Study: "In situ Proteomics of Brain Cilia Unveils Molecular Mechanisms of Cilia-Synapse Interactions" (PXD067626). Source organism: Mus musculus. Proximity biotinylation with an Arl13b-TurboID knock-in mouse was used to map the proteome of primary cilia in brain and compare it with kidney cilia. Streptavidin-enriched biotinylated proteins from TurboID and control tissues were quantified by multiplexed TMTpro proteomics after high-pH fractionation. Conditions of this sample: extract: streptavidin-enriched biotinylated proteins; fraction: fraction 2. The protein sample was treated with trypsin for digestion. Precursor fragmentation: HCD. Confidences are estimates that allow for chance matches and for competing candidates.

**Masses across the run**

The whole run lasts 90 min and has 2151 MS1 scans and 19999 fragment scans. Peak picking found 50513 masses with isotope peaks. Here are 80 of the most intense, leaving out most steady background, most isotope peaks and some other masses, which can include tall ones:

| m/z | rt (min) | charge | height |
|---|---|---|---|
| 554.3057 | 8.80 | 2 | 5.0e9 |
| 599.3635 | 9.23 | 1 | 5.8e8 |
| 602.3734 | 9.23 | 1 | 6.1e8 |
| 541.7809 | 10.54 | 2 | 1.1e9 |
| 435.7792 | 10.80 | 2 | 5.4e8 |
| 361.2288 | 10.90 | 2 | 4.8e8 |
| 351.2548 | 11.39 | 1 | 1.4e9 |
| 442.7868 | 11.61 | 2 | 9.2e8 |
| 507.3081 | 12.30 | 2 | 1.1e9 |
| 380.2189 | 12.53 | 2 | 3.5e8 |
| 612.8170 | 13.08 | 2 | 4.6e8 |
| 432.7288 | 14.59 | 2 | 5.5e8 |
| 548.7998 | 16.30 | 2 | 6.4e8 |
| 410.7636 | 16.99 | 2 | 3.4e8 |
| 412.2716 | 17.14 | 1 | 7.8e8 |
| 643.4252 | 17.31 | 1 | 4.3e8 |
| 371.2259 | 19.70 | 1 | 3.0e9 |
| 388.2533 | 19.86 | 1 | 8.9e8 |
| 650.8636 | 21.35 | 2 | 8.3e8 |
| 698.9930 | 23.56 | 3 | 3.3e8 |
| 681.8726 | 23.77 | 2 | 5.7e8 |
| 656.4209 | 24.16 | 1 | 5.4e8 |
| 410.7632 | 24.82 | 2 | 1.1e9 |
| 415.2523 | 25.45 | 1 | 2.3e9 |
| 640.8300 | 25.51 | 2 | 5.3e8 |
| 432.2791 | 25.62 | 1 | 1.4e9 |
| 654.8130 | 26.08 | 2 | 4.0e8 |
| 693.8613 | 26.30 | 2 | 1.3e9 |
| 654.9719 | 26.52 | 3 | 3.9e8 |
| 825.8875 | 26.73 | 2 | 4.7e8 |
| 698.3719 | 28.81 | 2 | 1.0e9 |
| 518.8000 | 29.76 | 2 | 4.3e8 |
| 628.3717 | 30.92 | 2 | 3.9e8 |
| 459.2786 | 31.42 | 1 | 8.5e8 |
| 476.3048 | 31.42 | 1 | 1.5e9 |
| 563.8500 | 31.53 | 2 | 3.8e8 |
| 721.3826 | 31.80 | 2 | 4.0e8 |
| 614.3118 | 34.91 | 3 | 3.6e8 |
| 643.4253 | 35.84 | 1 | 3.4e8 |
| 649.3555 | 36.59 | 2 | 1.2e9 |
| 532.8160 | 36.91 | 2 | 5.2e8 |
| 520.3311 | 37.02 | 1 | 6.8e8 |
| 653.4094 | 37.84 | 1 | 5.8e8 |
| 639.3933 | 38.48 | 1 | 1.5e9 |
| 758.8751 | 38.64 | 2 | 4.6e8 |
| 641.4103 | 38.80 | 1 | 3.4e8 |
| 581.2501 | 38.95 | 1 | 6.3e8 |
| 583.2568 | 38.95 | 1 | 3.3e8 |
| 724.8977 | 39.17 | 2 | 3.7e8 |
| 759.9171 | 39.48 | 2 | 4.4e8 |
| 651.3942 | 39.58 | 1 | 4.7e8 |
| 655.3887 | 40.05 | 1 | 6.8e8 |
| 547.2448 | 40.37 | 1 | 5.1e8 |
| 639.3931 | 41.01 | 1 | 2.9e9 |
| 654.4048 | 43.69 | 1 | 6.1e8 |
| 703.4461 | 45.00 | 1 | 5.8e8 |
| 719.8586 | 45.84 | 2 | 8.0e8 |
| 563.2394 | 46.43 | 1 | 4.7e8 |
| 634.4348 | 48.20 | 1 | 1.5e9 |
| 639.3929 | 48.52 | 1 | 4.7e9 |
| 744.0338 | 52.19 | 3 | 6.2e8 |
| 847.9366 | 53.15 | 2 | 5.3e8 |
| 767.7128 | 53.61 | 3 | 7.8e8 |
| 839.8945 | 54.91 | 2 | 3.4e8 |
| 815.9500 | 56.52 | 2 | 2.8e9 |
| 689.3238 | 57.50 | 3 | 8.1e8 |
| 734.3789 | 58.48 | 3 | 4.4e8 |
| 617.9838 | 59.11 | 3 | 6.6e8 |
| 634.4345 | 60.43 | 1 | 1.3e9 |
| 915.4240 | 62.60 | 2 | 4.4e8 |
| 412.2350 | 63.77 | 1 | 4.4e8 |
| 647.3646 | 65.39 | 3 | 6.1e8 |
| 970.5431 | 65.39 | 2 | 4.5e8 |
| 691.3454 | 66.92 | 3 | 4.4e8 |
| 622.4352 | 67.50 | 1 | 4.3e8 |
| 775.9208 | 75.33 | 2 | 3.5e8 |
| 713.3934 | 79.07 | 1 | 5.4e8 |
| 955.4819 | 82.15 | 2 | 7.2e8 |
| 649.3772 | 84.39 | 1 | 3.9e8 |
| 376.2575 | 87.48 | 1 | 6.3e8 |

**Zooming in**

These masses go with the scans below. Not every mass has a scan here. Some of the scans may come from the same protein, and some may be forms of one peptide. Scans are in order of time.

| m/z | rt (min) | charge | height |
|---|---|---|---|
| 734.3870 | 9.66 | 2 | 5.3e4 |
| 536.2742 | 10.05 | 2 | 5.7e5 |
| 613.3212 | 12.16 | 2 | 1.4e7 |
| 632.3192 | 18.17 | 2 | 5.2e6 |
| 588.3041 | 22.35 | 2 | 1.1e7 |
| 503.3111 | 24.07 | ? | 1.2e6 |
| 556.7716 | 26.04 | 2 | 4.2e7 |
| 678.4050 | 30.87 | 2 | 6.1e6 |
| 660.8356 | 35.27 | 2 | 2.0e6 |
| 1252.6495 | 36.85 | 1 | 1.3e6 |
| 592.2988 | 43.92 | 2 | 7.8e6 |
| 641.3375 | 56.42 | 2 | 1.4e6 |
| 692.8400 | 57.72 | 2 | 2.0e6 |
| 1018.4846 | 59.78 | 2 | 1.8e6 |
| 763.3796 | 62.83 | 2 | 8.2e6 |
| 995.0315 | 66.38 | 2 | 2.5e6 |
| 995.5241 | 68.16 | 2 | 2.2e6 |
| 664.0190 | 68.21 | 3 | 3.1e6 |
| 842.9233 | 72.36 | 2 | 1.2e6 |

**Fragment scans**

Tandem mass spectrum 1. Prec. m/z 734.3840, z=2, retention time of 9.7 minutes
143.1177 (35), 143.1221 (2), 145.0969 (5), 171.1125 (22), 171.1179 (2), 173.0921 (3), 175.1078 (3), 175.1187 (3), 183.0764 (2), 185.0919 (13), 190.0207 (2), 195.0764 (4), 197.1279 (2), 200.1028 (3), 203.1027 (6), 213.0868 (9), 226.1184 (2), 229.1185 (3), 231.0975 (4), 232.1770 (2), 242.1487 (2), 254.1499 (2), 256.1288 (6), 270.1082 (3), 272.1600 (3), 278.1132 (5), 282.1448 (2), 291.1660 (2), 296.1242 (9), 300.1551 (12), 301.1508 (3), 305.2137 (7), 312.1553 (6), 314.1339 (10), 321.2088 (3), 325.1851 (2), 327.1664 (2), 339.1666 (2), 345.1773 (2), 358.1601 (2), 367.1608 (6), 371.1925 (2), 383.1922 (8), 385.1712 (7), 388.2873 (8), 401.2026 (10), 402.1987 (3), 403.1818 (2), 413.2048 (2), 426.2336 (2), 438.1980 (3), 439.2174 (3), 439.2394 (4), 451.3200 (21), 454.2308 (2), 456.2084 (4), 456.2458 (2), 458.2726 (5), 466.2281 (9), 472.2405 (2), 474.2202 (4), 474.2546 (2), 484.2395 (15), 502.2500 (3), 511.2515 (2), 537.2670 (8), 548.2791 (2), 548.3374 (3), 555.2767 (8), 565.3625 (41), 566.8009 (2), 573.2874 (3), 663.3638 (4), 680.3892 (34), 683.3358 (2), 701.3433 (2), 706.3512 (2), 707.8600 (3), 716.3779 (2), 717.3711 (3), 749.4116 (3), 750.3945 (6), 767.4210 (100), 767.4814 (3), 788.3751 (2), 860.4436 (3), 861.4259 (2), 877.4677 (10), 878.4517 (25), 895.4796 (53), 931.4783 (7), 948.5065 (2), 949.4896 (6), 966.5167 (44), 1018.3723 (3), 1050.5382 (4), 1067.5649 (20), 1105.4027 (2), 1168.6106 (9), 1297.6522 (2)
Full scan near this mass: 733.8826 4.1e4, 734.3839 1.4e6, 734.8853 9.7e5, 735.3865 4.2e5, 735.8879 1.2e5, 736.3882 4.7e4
Ranked matches: {"AVETTAQSDNK[TMTpro]": "99%"}
Source protein: V-type proton ATPase catalytic subunit A (Atp6v1a, P50516)
Peak assignments: a2 143.1177, int TA-CO 145.0969, b2 171.1125, int TA 173.0921, int TT-CO 175.1078, int TT-H2O 185.0919, int AQ 200.1028, int TT 203.1027, int ET-H2O 213.0868, int VE 229.1185, int ET 231.0975, a3 272.1600, b3-H2O 282.1448, b3 300.1551, int TAQ 301.1508, intact tag 305.2137, b4-H2O 383.1922, b4 401.2026, int TTAQ 402.1987, int ETTA 403.1818, y5-H2O++ 439.2394, y1 451.3200, a5 474.2546, b5-H2O 484.2395, b5 502.2500, y2-NH3 548.3374, b6-H2O 555.2767, y2 565.3625, b6 573.2874, y3-NH3 663.3638, y3 680.3892, b7-H2O 683.3358, b7 701.3433, y4-H2O 749.4116, y4-NH3 750.3945, y4 767.4210, b8 788.3751, y5-H2O 877.4677, y5-NH3 878.4517, y5 895.4796, y6-H2O 948.5065, y6-NH3 949.4896, y6 966.5167, y7-NH3 1050.5382, y7 1067.5649, y8 1168.6106, y9 1297.6522

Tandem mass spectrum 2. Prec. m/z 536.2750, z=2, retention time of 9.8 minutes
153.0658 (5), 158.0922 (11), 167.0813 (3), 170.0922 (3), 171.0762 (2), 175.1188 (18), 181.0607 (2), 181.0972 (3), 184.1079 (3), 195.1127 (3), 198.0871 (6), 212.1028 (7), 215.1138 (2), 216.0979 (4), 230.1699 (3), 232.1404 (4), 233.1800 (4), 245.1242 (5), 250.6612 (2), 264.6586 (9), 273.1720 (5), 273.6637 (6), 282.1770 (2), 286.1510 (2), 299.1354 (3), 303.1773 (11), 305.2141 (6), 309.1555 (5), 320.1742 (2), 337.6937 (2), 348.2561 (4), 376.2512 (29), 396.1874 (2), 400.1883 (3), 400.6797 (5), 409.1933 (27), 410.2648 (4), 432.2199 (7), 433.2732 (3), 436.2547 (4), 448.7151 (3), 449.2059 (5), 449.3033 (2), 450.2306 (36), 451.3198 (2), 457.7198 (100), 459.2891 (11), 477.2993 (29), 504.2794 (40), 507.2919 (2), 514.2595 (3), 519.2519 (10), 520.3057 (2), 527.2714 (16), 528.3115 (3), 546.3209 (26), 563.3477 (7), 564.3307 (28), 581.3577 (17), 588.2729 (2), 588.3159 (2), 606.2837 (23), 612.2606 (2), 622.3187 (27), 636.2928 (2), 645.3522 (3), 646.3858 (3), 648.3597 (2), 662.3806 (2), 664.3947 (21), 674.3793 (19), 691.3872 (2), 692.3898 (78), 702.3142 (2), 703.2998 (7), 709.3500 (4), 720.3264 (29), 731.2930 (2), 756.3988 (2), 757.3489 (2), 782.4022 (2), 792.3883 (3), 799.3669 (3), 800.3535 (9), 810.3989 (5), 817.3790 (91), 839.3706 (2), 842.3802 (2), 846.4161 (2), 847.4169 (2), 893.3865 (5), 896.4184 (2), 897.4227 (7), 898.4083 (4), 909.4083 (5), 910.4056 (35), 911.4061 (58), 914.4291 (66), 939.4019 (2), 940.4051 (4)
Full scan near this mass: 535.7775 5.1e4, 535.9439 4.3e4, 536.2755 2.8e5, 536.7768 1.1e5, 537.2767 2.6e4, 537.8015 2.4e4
Ranked matches: {"[TMTpro]-MADSTSR": "55%"}
Source protein: V-type proton ATPase catalytic subunit A (Atp6v1a, P50516), if the peptide is right
Peak assignments: y1-NH3 158.0922, y1 175.1188, y2-NH3 245.1242, intact tag 305.2141, y4-H2O 432.2199, b1 436.2547, y4 450.2306, b2 507.2919, precursor-H2O++ 527.2714, b3 622.3187, y6 636.2928, b4 709.3500, a5 782.4022, b5-H2O 792.3883, b5 810.3989, b6 897.4227

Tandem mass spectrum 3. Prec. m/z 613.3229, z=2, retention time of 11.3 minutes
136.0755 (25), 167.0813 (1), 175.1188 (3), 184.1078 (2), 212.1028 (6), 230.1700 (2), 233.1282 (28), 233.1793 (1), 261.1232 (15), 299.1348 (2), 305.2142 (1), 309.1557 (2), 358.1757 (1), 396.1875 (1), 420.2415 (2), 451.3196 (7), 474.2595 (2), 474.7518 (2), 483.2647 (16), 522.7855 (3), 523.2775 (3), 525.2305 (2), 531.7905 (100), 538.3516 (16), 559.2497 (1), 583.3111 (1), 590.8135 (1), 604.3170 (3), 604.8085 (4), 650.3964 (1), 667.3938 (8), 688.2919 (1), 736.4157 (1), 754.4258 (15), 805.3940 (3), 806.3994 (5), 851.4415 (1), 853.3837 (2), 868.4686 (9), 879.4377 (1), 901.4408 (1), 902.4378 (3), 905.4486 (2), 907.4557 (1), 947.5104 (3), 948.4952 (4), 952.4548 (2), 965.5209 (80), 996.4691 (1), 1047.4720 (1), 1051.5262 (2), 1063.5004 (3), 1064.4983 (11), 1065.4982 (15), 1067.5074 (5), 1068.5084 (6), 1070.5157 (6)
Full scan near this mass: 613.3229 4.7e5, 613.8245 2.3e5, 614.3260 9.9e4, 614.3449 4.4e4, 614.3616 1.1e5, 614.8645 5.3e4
Ranked matches: {"YPPNSESK[TMTpro]": "99%"}
Source protein: Aldehyde dehydrogenase family 3 member A2 (Aldh3a2, P47740)
Peak assignments: imm(Y) 136.0755, int PN-CO 184.1078, int PN 212.1028, a2 233.1282, b2 261.1232, int PNS 299.1348, intact tag 305.2142, int PPN 309.1557, b3 358.1757, int PPNS 396.1875, y1 451.3196, y6-H2O++ 474.2595, y6-NH3++ 474.7518, y6++ 483.2647, y7-H2O++ 522.7855, y7-NH3++ 523.2775, int PPNSE 525.2305, y7++ 531.7905, y2 538.3516, b5 559.2497, precursor-H2O++ 604.3170, precursor-NH3++ 604.8085, y3 667.3938, b6 688.2919, y4-H2O 736.4157, y4 754.4258, y5-NH3 851.4415, y5 868.4686, y6-H2O 947.5104, y6-NH3 948.4952, y6 965.5209

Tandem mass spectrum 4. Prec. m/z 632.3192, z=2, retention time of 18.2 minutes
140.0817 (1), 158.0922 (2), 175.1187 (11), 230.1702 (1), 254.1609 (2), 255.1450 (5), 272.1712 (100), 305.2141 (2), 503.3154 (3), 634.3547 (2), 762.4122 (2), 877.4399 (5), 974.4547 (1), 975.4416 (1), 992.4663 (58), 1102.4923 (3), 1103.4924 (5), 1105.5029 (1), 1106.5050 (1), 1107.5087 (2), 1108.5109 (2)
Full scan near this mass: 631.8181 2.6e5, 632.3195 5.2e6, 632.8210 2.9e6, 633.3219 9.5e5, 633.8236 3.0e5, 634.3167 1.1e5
Ranked matches: {"[TMTpro]-PTMQDDPR": "99%"}
Source protein: E3 ubiquitin-protein ligase NEDD4 (Nedd4, P46935)
Peak assignments: y1-NH3 158.0922, y1 175.1187, y2-H2O 254.1609, y2-NH3 255.1450, y2 272.1712, intact tag 305.2141, b2 503.3154, b3 634.3547, b4 762.4122, b5 877.4399, b6-H2O 974.4547, b6-NH3 975.4416, b6 992.4663

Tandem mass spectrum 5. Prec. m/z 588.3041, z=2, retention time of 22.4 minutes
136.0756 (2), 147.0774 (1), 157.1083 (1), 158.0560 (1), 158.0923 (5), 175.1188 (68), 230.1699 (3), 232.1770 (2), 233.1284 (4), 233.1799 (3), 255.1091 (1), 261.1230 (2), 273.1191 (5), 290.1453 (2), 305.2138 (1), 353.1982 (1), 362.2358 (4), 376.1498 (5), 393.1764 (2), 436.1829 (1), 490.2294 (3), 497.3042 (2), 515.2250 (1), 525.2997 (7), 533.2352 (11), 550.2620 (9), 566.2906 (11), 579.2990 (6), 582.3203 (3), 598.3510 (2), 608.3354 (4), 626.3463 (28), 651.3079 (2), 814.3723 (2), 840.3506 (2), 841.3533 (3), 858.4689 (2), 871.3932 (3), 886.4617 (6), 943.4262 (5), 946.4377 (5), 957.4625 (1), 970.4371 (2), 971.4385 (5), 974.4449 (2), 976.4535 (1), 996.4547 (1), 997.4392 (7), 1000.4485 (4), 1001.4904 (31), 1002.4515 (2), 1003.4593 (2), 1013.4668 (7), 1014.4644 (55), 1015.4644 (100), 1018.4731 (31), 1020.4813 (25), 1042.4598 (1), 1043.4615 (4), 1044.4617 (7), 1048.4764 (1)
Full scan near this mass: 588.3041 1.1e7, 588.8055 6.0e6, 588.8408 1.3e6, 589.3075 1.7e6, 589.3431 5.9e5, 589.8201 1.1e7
Ranked matches: {"[TMTpro]-GYTPYDR": "98%"}
Source protein: V-type proton ATPase catalytic subunit A (Atp6v1a, P50516)
Peak assignments: imm(Y) 136.0756, y1-H2O 157.1083, y1-NH3 158.0923, y1 175.1188, y2-NH3 273.1191, y2 290.1453, intact tag 305.2138, b1 362.2358, int PYD 376.1498, y3-NH3 436.1829, a2 497.3042, b2 525.2997, y4-NH3 533.2352, y4 550.2620, precursor-H2O++ 579.2990, a3 598.3510, b3-H2O 608.3354, b3 626.3463, y5 651.3079, y6 814.3723, a5 858.4689, b5 886.4617, b6 1001.4904

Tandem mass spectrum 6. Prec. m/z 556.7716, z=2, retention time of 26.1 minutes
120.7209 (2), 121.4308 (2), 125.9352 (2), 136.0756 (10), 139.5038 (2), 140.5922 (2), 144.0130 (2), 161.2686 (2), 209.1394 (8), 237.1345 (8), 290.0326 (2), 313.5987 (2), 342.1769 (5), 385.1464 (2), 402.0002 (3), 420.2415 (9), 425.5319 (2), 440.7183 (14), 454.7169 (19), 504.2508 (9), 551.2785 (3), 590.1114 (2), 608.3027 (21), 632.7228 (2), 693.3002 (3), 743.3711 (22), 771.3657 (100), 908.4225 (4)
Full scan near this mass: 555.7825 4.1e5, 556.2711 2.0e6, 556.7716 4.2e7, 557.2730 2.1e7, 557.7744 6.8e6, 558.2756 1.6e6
Ranked matches: {"[TMTpro]-DMGYHVS": "99%"}
Source protein: V-type proton ATPase catalytic subunit A (Atp6v1a, P50516)
Peak assignments: imm(Y) 136.0756, int HV-CO 209.1394, int HV 237.1345, y3 342.1769, b1 420.2415, b5++ 454.7169, b6++ 504.2508, b2 551.2785, b3 608.3027, y6 693.3002, a4 743.3711, b4 771.3657, b5 908.4225

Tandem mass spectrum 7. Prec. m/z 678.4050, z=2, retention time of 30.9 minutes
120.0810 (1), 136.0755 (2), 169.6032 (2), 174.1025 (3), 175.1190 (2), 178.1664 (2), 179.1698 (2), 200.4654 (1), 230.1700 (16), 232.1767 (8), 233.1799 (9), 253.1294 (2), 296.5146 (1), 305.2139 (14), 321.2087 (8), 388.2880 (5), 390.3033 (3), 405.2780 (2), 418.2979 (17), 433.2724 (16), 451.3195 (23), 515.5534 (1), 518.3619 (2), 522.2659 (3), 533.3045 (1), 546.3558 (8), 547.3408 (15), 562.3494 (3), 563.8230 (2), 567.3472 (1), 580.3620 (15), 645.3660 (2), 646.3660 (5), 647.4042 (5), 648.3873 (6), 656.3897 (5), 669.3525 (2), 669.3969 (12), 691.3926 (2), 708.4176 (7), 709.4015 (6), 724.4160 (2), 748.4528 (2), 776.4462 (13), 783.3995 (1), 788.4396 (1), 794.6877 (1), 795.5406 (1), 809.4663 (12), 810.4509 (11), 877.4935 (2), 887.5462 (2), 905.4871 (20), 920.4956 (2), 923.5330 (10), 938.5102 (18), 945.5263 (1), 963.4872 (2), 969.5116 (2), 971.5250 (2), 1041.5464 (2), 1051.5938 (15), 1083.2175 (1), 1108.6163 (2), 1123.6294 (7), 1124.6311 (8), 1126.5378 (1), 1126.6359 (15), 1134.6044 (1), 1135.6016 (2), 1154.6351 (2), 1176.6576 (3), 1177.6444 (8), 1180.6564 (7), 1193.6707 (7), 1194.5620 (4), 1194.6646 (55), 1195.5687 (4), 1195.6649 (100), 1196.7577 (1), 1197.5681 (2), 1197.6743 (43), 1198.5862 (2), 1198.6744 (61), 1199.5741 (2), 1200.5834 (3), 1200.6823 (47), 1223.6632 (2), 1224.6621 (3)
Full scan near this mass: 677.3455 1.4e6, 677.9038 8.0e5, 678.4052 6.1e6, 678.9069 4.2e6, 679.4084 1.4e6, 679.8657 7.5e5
Ranked matches: unidentified

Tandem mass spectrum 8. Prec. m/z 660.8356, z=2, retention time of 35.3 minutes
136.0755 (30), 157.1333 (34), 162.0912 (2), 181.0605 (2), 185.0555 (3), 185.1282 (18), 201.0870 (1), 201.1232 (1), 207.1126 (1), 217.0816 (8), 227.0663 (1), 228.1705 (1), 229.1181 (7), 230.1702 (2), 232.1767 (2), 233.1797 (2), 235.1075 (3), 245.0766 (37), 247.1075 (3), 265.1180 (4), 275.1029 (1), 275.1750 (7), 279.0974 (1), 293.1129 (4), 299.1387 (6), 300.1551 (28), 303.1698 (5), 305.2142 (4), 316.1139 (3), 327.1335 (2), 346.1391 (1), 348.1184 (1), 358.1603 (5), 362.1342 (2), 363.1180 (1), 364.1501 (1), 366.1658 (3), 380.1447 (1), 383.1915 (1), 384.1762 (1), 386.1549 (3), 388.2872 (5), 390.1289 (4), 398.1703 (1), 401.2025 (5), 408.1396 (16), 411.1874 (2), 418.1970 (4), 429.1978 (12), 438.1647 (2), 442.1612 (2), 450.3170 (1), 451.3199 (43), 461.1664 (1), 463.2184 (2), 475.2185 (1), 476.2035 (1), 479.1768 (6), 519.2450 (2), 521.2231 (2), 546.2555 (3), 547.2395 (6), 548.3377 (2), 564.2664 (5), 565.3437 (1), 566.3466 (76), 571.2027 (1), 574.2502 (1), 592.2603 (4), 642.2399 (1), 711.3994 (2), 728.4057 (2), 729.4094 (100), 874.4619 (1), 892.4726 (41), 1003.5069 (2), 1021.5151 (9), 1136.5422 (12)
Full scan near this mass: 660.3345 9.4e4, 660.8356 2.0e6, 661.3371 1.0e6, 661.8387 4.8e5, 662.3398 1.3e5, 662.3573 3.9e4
Ranked matches: {"ALDEYYDK[TMTpro]": "99%"}
Source protein: V-type proton ATPase catalytic subunit A (Atp6v1a, P50516)
Peak assignments: imm(Y) 136.0755, a2 157.1333, b2 185.1282, int LD-CO 201.1232, int DE-CO 217.0816, int DE-H2O 227.0663, int LD 229.1181, int DE 245.0766, int EY-CO 265.1180, int EY-H2O 275.1029, int YD 279.0974, int EY 293.1129, int YY-CO 299.1387, b3 300.1551, intact tag 305.2142, int YY 327.1335, int LDE 358.1603, int DEY-H2O 390.1289, a4 401.2025, int DEY 408.1396, b4-H2O 411.1874, b4 429.1978, int YYD 442.1612, y1 451.3199, int LDEY 521.2231, y2-H2O 548.3377, a5 564.2664, y2 566.3466, int DEYY 571.2027, b5-H2O 574.2502, b5 592.2603, y3-H2O 711.3994, y3 729.4094, y4-H2O 874.4619, y4 892.4726, y5-H2O 1003.5069, y5 1021.5151, y6 1136.5422

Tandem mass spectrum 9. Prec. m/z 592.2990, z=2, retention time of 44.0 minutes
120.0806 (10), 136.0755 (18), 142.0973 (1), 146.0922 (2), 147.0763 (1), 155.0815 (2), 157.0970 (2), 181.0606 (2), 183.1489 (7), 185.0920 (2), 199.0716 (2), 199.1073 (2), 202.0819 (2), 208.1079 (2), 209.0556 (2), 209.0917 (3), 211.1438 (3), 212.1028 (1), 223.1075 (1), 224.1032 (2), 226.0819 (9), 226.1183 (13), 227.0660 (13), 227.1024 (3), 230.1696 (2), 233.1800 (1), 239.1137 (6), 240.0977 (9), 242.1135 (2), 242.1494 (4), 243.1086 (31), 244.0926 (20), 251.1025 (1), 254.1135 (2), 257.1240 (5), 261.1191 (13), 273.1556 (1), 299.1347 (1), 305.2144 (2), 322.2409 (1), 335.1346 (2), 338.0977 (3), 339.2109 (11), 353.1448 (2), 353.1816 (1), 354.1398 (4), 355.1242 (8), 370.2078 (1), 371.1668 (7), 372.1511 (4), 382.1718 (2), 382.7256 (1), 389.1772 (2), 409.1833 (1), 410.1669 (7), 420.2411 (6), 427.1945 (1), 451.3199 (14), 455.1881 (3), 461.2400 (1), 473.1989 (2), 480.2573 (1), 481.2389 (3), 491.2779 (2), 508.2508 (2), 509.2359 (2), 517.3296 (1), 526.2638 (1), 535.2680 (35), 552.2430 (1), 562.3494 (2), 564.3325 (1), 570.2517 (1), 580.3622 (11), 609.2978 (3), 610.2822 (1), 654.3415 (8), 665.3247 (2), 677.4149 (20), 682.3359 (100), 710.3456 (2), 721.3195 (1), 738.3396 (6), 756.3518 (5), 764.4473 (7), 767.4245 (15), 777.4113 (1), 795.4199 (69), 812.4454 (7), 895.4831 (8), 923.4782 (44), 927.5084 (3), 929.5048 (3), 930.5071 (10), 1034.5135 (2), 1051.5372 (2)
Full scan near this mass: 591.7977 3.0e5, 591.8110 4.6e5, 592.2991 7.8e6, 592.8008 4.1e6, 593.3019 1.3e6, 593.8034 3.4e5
Ranked matches: {"[TMTpro]-DDFLQQN": "99%"}
Source protein: V-type proton ATPase catalytic subunit A (Atp6v1a, P50516)
Peak assignments: imm(F) 120.0806, int LQ 242.1494, y2-H2O 243.1086, y2-NH3 244.0926, int QQ 257.1240, y2 261.1191, intact tag 305.2144, int LQQ 370.2078, y3-H2O 371.1668, y3-NH3 372.1511, y3 389.1772, b1 420.2411, b2 535.2680, a3 654.3415, b3 682.3359, a4 767.4245, b4-H2O 777.4113, b4 795.4199, a5 895.4831, b5 923.4782, b6-NH3 1034.5135, b6 1051.5372

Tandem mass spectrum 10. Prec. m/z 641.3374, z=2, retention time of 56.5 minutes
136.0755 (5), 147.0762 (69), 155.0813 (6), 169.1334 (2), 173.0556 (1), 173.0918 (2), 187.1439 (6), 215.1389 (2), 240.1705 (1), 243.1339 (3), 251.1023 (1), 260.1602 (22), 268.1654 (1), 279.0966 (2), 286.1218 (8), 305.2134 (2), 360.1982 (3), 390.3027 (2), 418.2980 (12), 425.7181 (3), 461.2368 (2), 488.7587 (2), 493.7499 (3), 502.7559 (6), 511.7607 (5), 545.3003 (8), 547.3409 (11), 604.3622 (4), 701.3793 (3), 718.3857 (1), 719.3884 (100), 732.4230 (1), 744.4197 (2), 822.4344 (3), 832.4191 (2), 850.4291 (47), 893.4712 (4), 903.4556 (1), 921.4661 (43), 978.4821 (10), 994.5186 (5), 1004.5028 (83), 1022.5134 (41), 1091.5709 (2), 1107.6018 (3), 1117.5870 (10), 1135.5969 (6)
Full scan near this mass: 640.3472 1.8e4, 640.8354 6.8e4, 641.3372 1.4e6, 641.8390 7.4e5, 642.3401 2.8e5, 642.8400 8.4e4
Ranked matches: {"[TMTpro]-LEGDMATIQ": "99%"}
Source protein: V-type proton ATPase catalytic subunit A (Atp6v1a, P50516)
Peak assignments: y1 147.0762, int AT-H2O 155.0813, int GD 173.0556, int AT 173.0918, int TI-CO 187.1439, int TI 215.1389, y2-NH3 243.1339, y2 260.1602, intact tag 305.2134, a1 390.3027, b1 418.2980, b2 547.3409, b3 604.3622, b4-H2O 701.3793, b4 719.3884, a5 822.4344, b5-H2O 832.4191, b5 850.4291, a6 893.4712, b6-H2O 903.4556, b6 921.4661, a7 994.5186, b7-H2O 1004.5028, b7 1022.5134, a8 1107.6018, b8-H2O 1117.5870, b8 1135.5969

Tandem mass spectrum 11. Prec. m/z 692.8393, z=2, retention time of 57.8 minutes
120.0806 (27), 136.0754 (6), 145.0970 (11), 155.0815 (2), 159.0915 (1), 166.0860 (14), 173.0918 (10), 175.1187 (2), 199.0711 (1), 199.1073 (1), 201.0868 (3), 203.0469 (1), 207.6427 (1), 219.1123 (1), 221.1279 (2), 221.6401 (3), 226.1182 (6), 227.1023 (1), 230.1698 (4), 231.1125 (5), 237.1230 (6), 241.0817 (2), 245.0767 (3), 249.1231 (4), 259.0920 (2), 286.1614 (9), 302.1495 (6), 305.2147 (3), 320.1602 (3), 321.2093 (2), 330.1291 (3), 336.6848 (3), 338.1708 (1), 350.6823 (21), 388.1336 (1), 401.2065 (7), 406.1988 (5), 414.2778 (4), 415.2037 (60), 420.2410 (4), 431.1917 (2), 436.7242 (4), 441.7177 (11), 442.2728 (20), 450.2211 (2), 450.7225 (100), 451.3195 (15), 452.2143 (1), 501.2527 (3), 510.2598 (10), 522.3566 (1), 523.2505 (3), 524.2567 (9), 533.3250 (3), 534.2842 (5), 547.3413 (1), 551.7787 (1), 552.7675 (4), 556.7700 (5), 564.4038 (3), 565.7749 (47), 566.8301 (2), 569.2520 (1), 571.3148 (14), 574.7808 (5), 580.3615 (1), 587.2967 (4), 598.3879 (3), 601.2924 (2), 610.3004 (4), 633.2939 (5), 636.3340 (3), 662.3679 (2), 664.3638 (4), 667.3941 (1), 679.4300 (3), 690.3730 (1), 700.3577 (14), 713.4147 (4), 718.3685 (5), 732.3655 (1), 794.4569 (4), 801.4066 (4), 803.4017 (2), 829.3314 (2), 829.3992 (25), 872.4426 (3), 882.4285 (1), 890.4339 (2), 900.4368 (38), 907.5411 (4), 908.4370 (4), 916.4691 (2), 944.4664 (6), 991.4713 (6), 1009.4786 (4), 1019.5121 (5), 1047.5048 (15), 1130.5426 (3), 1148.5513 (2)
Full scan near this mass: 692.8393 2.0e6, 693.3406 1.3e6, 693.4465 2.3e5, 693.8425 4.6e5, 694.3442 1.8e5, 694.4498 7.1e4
Ranked matches: {"[TMTpro]-HEEEAFTAF": "99%"}
Source protein: Small ribosomal subunit protein mS34 (Mrps34, Q9JIK9)
Peak assignments: imm(F) 120.0806, int TA-CO 145.0970, int TA-H2O 155.0815, y1 166.0860, int TA 173.0918, int EA 201.0868, y2-H2O 219.1123, int FT-CO 221.1279, int FT-H2O 231.1125, y2 237.1230, int EE-H2O 241.0817, int FT 249.1231, int EE 259.0920, intact tag 305.2147, y3-H2O 320.1602, int EEA 330.1291, y3 338.1708, int EEE 388.1336, b4-H2O++ 406.1988, a1 414.2778, b4++ 415.2037, b5-H2O++ 441.7177, b1 442.2728, b5++ 450.7225, b6++ 524.2567, b7-H2O++ 565.7749, b2 571.3148, b7++ 574.7808, b8-H2O++ 601.2924, b8++ 610.3004, b3 700.3577, a4 801.4066, b4 829.3992, a5 872.4426, b5-H2O 882.4285, b5 900.4368, a6 1019.5121, b6 1047.5048, b7-H2O 1130.5426, b7 1148.5513

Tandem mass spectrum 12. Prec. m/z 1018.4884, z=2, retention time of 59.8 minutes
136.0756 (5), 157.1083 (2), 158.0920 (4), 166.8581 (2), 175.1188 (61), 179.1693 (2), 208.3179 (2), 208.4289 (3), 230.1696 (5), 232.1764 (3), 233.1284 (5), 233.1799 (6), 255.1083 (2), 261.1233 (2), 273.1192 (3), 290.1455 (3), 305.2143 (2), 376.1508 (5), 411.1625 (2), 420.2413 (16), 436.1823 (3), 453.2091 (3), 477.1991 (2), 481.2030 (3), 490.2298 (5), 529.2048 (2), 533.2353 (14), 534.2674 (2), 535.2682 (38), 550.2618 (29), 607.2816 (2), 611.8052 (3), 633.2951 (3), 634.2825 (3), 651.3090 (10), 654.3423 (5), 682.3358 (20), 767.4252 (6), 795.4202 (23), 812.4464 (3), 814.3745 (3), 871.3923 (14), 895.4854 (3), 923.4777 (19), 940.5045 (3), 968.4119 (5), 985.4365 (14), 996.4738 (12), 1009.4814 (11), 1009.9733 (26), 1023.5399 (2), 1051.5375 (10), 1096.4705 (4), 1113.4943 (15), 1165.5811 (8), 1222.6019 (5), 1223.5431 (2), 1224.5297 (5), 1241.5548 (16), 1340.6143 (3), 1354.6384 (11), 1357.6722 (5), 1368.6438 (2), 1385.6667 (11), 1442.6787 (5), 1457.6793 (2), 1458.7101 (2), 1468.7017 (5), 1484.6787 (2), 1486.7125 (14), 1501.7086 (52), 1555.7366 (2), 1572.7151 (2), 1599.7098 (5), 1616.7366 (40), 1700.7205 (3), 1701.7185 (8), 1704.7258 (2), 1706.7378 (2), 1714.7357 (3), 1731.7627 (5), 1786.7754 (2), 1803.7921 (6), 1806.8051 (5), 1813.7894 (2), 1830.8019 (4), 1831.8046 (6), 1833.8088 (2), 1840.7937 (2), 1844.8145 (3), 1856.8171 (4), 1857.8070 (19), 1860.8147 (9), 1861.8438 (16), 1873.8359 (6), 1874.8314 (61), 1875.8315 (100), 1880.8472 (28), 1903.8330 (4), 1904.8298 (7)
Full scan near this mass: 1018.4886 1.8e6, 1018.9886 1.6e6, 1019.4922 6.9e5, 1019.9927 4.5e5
Compared with scan 9, this peptide measures about 852.38 Da heavier. Shared peaks include scan 9's b1, b2, b3, b4, b5 and b6. Moved by the same mass: that scan's y2 to 1113.4943 (y9 here), y3 to 1241.5548 (y10 here).
Ranked matches: {"[TMTpro]-DDFLQQNGYTPYDR": "99%"}
Source protein: V-type proton ATPase catalytic subunit A (Atp6v1a, P50516)
Peak assignments: imm(Y) 136.0756, y1-H2O 157.1083, y1-NH3 158.0920, y1 175.1188, int PY-CO 233.1284, int PY 261.1233, y2-NH3 273.1192, y2 290.1455, intact tag 305.2143, int PYD 376.1508, b1 420.2413, y3-NH3 436.1823, y3 453.2091, int TPYD 477.1991, y4-NH3 533.2353, b2 535.2682, y4 550.2618, y5-H2O 633.2951, y5-NH3 634.2825, y5 651.3090, a3 654.3423, b3 682.3358, a4 767.4252, b4 795.4202, y6 814.3745, y7 871.3923, a5 895.4854, b5 923.4777, y8-NH3 968.4119, y8 985.4365, precursor-H2O++ 1009.4814, precursor-NH3++ 1009.9733, a6 1023.5399, b6 1051.5375, y9-NH3 1096.4705, y9 1113.4943, b7 1165.5811, b8 1222.6019, y10-H2O 1223.5431, y10-NH3 1224.5297, y10 1241.5548, y11 1354.6384, a9 1357.6722, b9-NH3 1368.6438, b9 1385.6667, a10 1458.7101, b10-H2O 1468.7017, y12-NH3 1484.6787, b10 1486.7125, y12 1501.7086, y13-NH3 1599.7098, y13 1616.7366, b13-NH3 1844.8145, b13 1861.8438

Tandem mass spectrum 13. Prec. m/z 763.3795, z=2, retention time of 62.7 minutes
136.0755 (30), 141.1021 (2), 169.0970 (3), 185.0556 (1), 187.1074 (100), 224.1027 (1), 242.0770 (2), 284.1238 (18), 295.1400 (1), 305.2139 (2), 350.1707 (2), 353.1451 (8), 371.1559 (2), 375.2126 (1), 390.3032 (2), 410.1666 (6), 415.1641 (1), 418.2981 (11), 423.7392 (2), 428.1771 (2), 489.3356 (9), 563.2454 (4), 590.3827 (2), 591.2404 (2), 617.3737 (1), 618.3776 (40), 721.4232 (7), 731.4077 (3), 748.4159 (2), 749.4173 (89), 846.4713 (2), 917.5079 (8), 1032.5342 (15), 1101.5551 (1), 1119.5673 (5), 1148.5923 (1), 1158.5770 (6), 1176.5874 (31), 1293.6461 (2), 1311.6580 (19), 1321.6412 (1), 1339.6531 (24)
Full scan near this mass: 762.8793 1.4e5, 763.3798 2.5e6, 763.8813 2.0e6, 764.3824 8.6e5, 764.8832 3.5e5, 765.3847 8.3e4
Ranked matches: {"[TMTpro]-LAEMPADSGYPA": "99%"}
Source protein: V-type proton ATPase catalytic subunit A (Atp6v1a, P50516)
Peak assignments: imm(Y) 136.0755, y2-H2O 169.0970, y2 187.1074, int PAD 284.1238, intact tag 305.2139, y3 350.1707, int PADS 371.1559, a1 390.3032, int MPAD 415.1641, b1 418.2981, int PADSG 428.1771, b2 489.3356, a3 590.3827, y6-H2O 591.2404, b3 618.3776, a4 721.4232, b4-H2O 731.4077, b4 749.4173, b5 846.4713, b6 917.5079, b7 1032.5342, b8-H2O 1101.5551, b8 1119.5673, a9 1148.5923, b9-H2O 1158.5770, b9 1176.5874, a10 1311.6580, b10-H2O 1321.6412, b10 1339.6531

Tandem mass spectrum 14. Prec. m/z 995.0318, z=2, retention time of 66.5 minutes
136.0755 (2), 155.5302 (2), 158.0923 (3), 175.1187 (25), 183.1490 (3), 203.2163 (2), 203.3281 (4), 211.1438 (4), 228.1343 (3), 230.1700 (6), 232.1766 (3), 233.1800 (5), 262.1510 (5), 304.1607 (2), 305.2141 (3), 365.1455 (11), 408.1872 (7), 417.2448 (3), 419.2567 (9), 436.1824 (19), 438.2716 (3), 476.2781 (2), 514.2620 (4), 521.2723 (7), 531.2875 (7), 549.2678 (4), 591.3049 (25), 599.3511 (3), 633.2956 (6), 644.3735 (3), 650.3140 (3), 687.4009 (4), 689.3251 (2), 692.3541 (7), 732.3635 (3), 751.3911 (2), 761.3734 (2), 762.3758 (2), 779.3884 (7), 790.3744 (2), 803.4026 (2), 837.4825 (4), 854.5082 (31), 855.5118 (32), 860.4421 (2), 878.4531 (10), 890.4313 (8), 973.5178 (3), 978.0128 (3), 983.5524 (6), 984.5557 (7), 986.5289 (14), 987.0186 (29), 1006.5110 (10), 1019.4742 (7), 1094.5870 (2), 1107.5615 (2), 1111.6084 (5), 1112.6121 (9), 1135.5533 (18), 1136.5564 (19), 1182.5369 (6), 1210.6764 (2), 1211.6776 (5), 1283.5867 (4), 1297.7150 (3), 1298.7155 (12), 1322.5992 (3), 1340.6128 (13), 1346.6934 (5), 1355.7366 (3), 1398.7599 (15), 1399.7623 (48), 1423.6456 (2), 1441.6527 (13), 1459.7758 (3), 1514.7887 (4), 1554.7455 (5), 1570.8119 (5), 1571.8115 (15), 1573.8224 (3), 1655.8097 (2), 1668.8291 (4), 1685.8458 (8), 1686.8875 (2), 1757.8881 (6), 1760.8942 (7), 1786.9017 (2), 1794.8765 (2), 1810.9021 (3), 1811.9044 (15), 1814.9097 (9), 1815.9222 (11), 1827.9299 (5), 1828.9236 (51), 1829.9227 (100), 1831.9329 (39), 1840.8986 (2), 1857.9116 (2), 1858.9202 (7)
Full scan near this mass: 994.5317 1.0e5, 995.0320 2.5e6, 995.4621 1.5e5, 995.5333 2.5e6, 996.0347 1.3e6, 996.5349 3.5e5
Ranked matches: {"[TMTpro]-NGDTSVQEPLLNLER": "99%"}
Source protein: Small ribosomal subunit protein mS34 (Mrps34, Q9JIK9)
Peak assignments: y1-NH3 158.0923, y1 175.1187, y2 304.1607, intact tag 305.2141, y3 417.2448, b1 419.2567, int PLLN 438.2716, b2 476.2781, y4-NH3 514.2620, y4 531.2875, b3 591.3049, y5 644.3735, b4 692.3541, a5 751.3911, b5-H2O 761.3734, b5 779.3884, y7-NH3 837.4825, y7 854.5082, y7 isotope 855.5118, b6-H2O 860.4421, b6 878.4531, y8 983.5524, y8 isotope 984.5557, b7 1006.5110, y9-NH3 1094.5870, a8 1107.5615, y9 1111.6084, b8 1135.5533, b8 isotope 1136.5564, y10 1210.6764, y11 1297.7150, y12 1398.7599, y14 1570.8119

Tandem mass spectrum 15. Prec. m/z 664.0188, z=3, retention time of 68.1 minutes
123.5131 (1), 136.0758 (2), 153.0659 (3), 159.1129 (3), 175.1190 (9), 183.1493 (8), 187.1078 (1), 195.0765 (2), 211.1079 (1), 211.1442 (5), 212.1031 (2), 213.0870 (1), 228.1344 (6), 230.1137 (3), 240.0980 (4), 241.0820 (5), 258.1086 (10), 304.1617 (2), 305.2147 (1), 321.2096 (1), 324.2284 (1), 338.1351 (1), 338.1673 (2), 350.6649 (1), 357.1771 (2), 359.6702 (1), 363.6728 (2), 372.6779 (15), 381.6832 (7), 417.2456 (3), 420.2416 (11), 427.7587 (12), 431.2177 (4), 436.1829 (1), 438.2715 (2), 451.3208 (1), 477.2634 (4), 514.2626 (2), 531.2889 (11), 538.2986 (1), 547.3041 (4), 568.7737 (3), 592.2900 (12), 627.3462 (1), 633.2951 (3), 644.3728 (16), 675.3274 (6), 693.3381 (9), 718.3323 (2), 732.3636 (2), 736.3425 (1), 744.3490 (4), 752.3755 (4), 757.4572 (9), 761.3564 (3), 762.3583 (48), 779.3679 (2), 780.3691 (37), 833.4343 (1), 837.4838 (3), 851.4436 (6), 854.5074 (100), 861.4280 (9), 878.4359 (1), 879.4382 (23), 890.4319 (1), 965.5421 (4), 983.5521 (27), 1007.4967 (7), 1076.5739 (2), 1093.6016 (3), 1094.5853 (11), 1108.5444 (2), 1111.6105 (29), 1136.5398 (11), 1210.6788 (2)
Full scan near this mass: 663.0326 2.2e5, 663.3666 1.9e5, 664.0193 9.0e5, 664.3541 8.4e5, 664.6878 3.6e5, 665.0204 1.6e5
Compared with scan 14, the neutral mass is about 0.99 Da heavier. Shared peaks include that scan's y2, y3, y4, y5, y7, y8, y9 and y10. Moved by the same mass: that scan's b1 to 420.2416, b2 to 477.2634, b3 to 592.2900, b4 to 693.3381, b5 to 780.3691.
Ranked matches: {"[TMTpro]-N[Deamidated]GDTSVQEPLLNLER": "99%"}
Source protein: Small ribosomal subunit protein mS34 (Mrps34, Q9JIK9)
Peak assignments: int SV-CO 159.1129, y1 175.1190, int PL-CO 183.1493, int SV 187.1078, int PL 211.1442, int VQ 228.1344, int QE-CO 230.1137, int QE-H2O 240.0980, int QE 258.1086, y2 304.1617, intact tag 305.2147, int PLL 324.2284, int VQE 357.1771, y3 417.2456, b1 420.2416, y7++ 427.7587, int PLLN 438.2715, b2 477.2634, y4-NH3 514.2626, y4 531.2889, y9-H2O++ 547.3041, b3 592.2900, y5-NH3 627.3462, y5 644.3728, b4-H2O 675.3274, b4 693.3381, a5 752.3755, y6 757.4572, b5-H2O 762.3583, b5 780.3691, y7-NH3 837.4838, a6 851.4436, y7 854.5074, b6-H2O 861.4280, b6 879.4382, y8-H2O 965.5421, y8 983.5521, b7 1007.4967, y9-H2O 1093.6016, y9-NH3 1094.5853, a8 1108.5444, y9 1111.6105, b8 1136.5398, y10 1210.6788

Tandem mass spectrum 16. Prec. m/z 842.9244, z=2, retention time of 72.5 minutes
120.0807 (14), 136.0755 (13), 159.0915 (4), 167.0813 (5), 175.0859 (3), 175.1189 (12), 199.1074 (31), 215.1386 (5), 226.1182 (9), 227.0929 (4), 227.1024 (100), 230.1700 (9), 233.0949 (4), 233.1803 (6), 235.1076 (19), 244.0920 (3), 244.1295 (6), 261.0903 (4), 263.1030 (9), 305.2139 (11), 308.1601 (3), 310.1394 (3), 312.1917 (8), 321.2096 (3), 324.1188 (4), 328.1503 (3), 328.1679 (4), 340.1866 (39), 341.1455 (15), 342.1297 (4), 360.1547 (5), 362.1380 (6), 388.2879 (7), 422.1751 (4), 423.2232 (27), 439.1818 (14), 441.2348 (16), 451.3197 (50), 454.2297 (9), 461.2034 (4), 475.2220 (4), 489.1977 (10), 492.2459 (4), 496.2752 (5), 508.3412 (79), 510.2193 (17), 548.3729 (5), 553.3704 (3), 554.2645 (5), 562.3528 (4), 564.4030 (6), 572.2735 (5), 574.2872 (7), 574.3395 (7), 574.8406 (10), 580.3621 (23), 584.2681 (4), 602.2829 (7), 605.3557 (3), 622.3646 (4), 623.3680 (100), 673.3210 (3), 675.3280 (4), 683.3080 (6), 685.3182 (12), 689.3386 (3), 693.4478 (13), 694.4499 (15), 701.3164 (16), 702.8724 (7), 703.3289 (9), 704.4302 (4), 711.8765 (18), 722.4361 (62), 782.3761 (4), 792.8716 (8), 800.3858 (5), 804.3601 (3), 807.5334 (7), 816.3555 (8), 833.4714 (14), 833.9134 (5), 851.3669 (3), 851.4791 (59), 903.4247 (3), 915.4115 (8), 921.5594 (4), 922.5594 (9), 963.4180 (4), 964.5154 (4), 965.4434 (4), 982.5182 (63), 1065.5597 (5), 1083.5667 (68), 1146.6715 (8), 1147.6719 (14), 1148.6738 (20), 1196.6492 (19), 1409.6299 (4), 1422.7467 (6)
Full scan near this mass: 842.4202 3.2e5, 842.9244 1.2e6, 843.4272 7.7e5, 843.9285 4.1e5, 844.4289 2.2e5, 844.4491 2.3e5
Ranked matches: {"DFPELTMEVDGK[TMTpro]": "99%"}
Source protein: V-type proton ATPase catalytic subunit A (Atp6v1a, P50516)
Peak assignments: imm(F) 120.0807, int PE-CO 199.1074, int LT 215.1386, int PE 227.1024, int TM 233.0949, a2 235.1076, int ME 261.0903, b2 263.1030, intact tag 305.2139, int PEL 340.1866, b3 360.1547, int TME 362.1380, int PELT 441.2348, y1 451.3197, a4 461.2034, int ELTM 475.2220, b4 489.1977, y2 508.3412, int PELTM 572.2735, a5 574.2872, b5-H2O 584.2681, b5 602.2829, y3-H2O 605.3557, y3 623.3680, b6-H2O 685.3182, int PELTME 701.3164, y10-H2O++ 702.8724, b6 703.3289, y4-H2O 704.4302, y10++ 711.8765, y4 722.4361, b7-H2O 816.3555, y5-H2O 833.4714, precursor-H2O++ 833.9134, y5 851.4791, b8 963.4180, y6-H2O 964.5154, y6 982.5182, y7-H2O 1065.5597, y7 1083.5667, y8 1196.6492, y10 1422.7467

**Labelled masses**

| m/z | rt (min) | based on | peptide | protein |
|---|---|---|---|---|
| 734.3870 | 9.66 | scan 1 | AVETTAQSDNK[TMTpro] | Atp6v1a |
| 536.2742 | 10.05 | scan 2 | [TMTpro]-MADSTSR (uncertain) | Atp6v1a, if the peptide is right |
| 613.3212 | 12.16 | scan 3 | YPPNSESK[TMTpro] | Aldh3a2 |
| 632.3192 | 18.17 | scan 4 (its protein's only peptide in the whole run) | [TMTpro]-PTMQDDPR | Nedd4 (rests on one peptide) |
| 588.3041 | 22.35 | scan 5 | [TMTpro]-GYTPYDR | Atp6v1a |
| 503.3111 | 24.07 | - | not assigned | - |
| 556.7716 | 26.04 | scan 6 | [TMTpro]-DMGYHVS | Atp6v1a |
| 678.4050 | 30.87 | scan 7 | not assigned | - |
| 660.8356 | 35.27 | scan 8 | ALDEYYDK[TMTpro] | Atp6v1a |
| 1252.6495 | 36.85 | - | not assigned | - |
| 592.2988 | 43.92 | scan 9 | [TMTpro]-DDFLQQN | Atp6v1a |
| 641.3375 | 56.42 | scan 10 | [TMTpro]-LEGDMATIQ | Atp6v1a |
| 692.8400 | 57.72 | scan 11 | [TMTpro]-HEEEAFTAF | Mrps34 |
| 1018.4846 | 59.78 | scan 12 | [TMTpro]-DDFLQQNGYTPYDR | Atp6v1a |
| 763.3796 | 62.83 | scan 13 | [TMTpro]-LAEMPADSGYPA | Atp6v1a |
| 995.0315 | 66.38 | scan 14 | [TMTpro]-NGDTSVQEPLLNLER | Mrps34 |
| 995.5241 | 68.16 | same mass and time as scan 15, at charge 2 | [TMTpro]-N[Deamidated]GDTSVQEPLLNLER | Mrps34 |
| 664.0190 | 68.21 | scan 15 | [TMTpro]-N[Deamidated]GDTSVQEPLLNLER | Mrps34 |
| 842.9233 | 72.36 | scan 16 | DFPELTMEVDGK[TMTpro] | Atp6v1a |

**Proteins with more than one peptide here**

- Scans 1, 5, 6, 8, 9, 10, 12, 13 and 16: 9 peptides of V-type proton ATPase catalytic subunit A (Atp6v1a, P50516). These scans cover residues 57-65, 290-301, 339-345, 365-376, 460-467, 517-530 and 554-564 of its 617 residues. Scan 2 may belong here too.
- Scans 11, 14 and 15: 2 peptides of Small ribosomal subunit protein mS34 (Mrps34, Q9JIK9). These scans cover residues 145-153 and 181-195 of its 218 residues.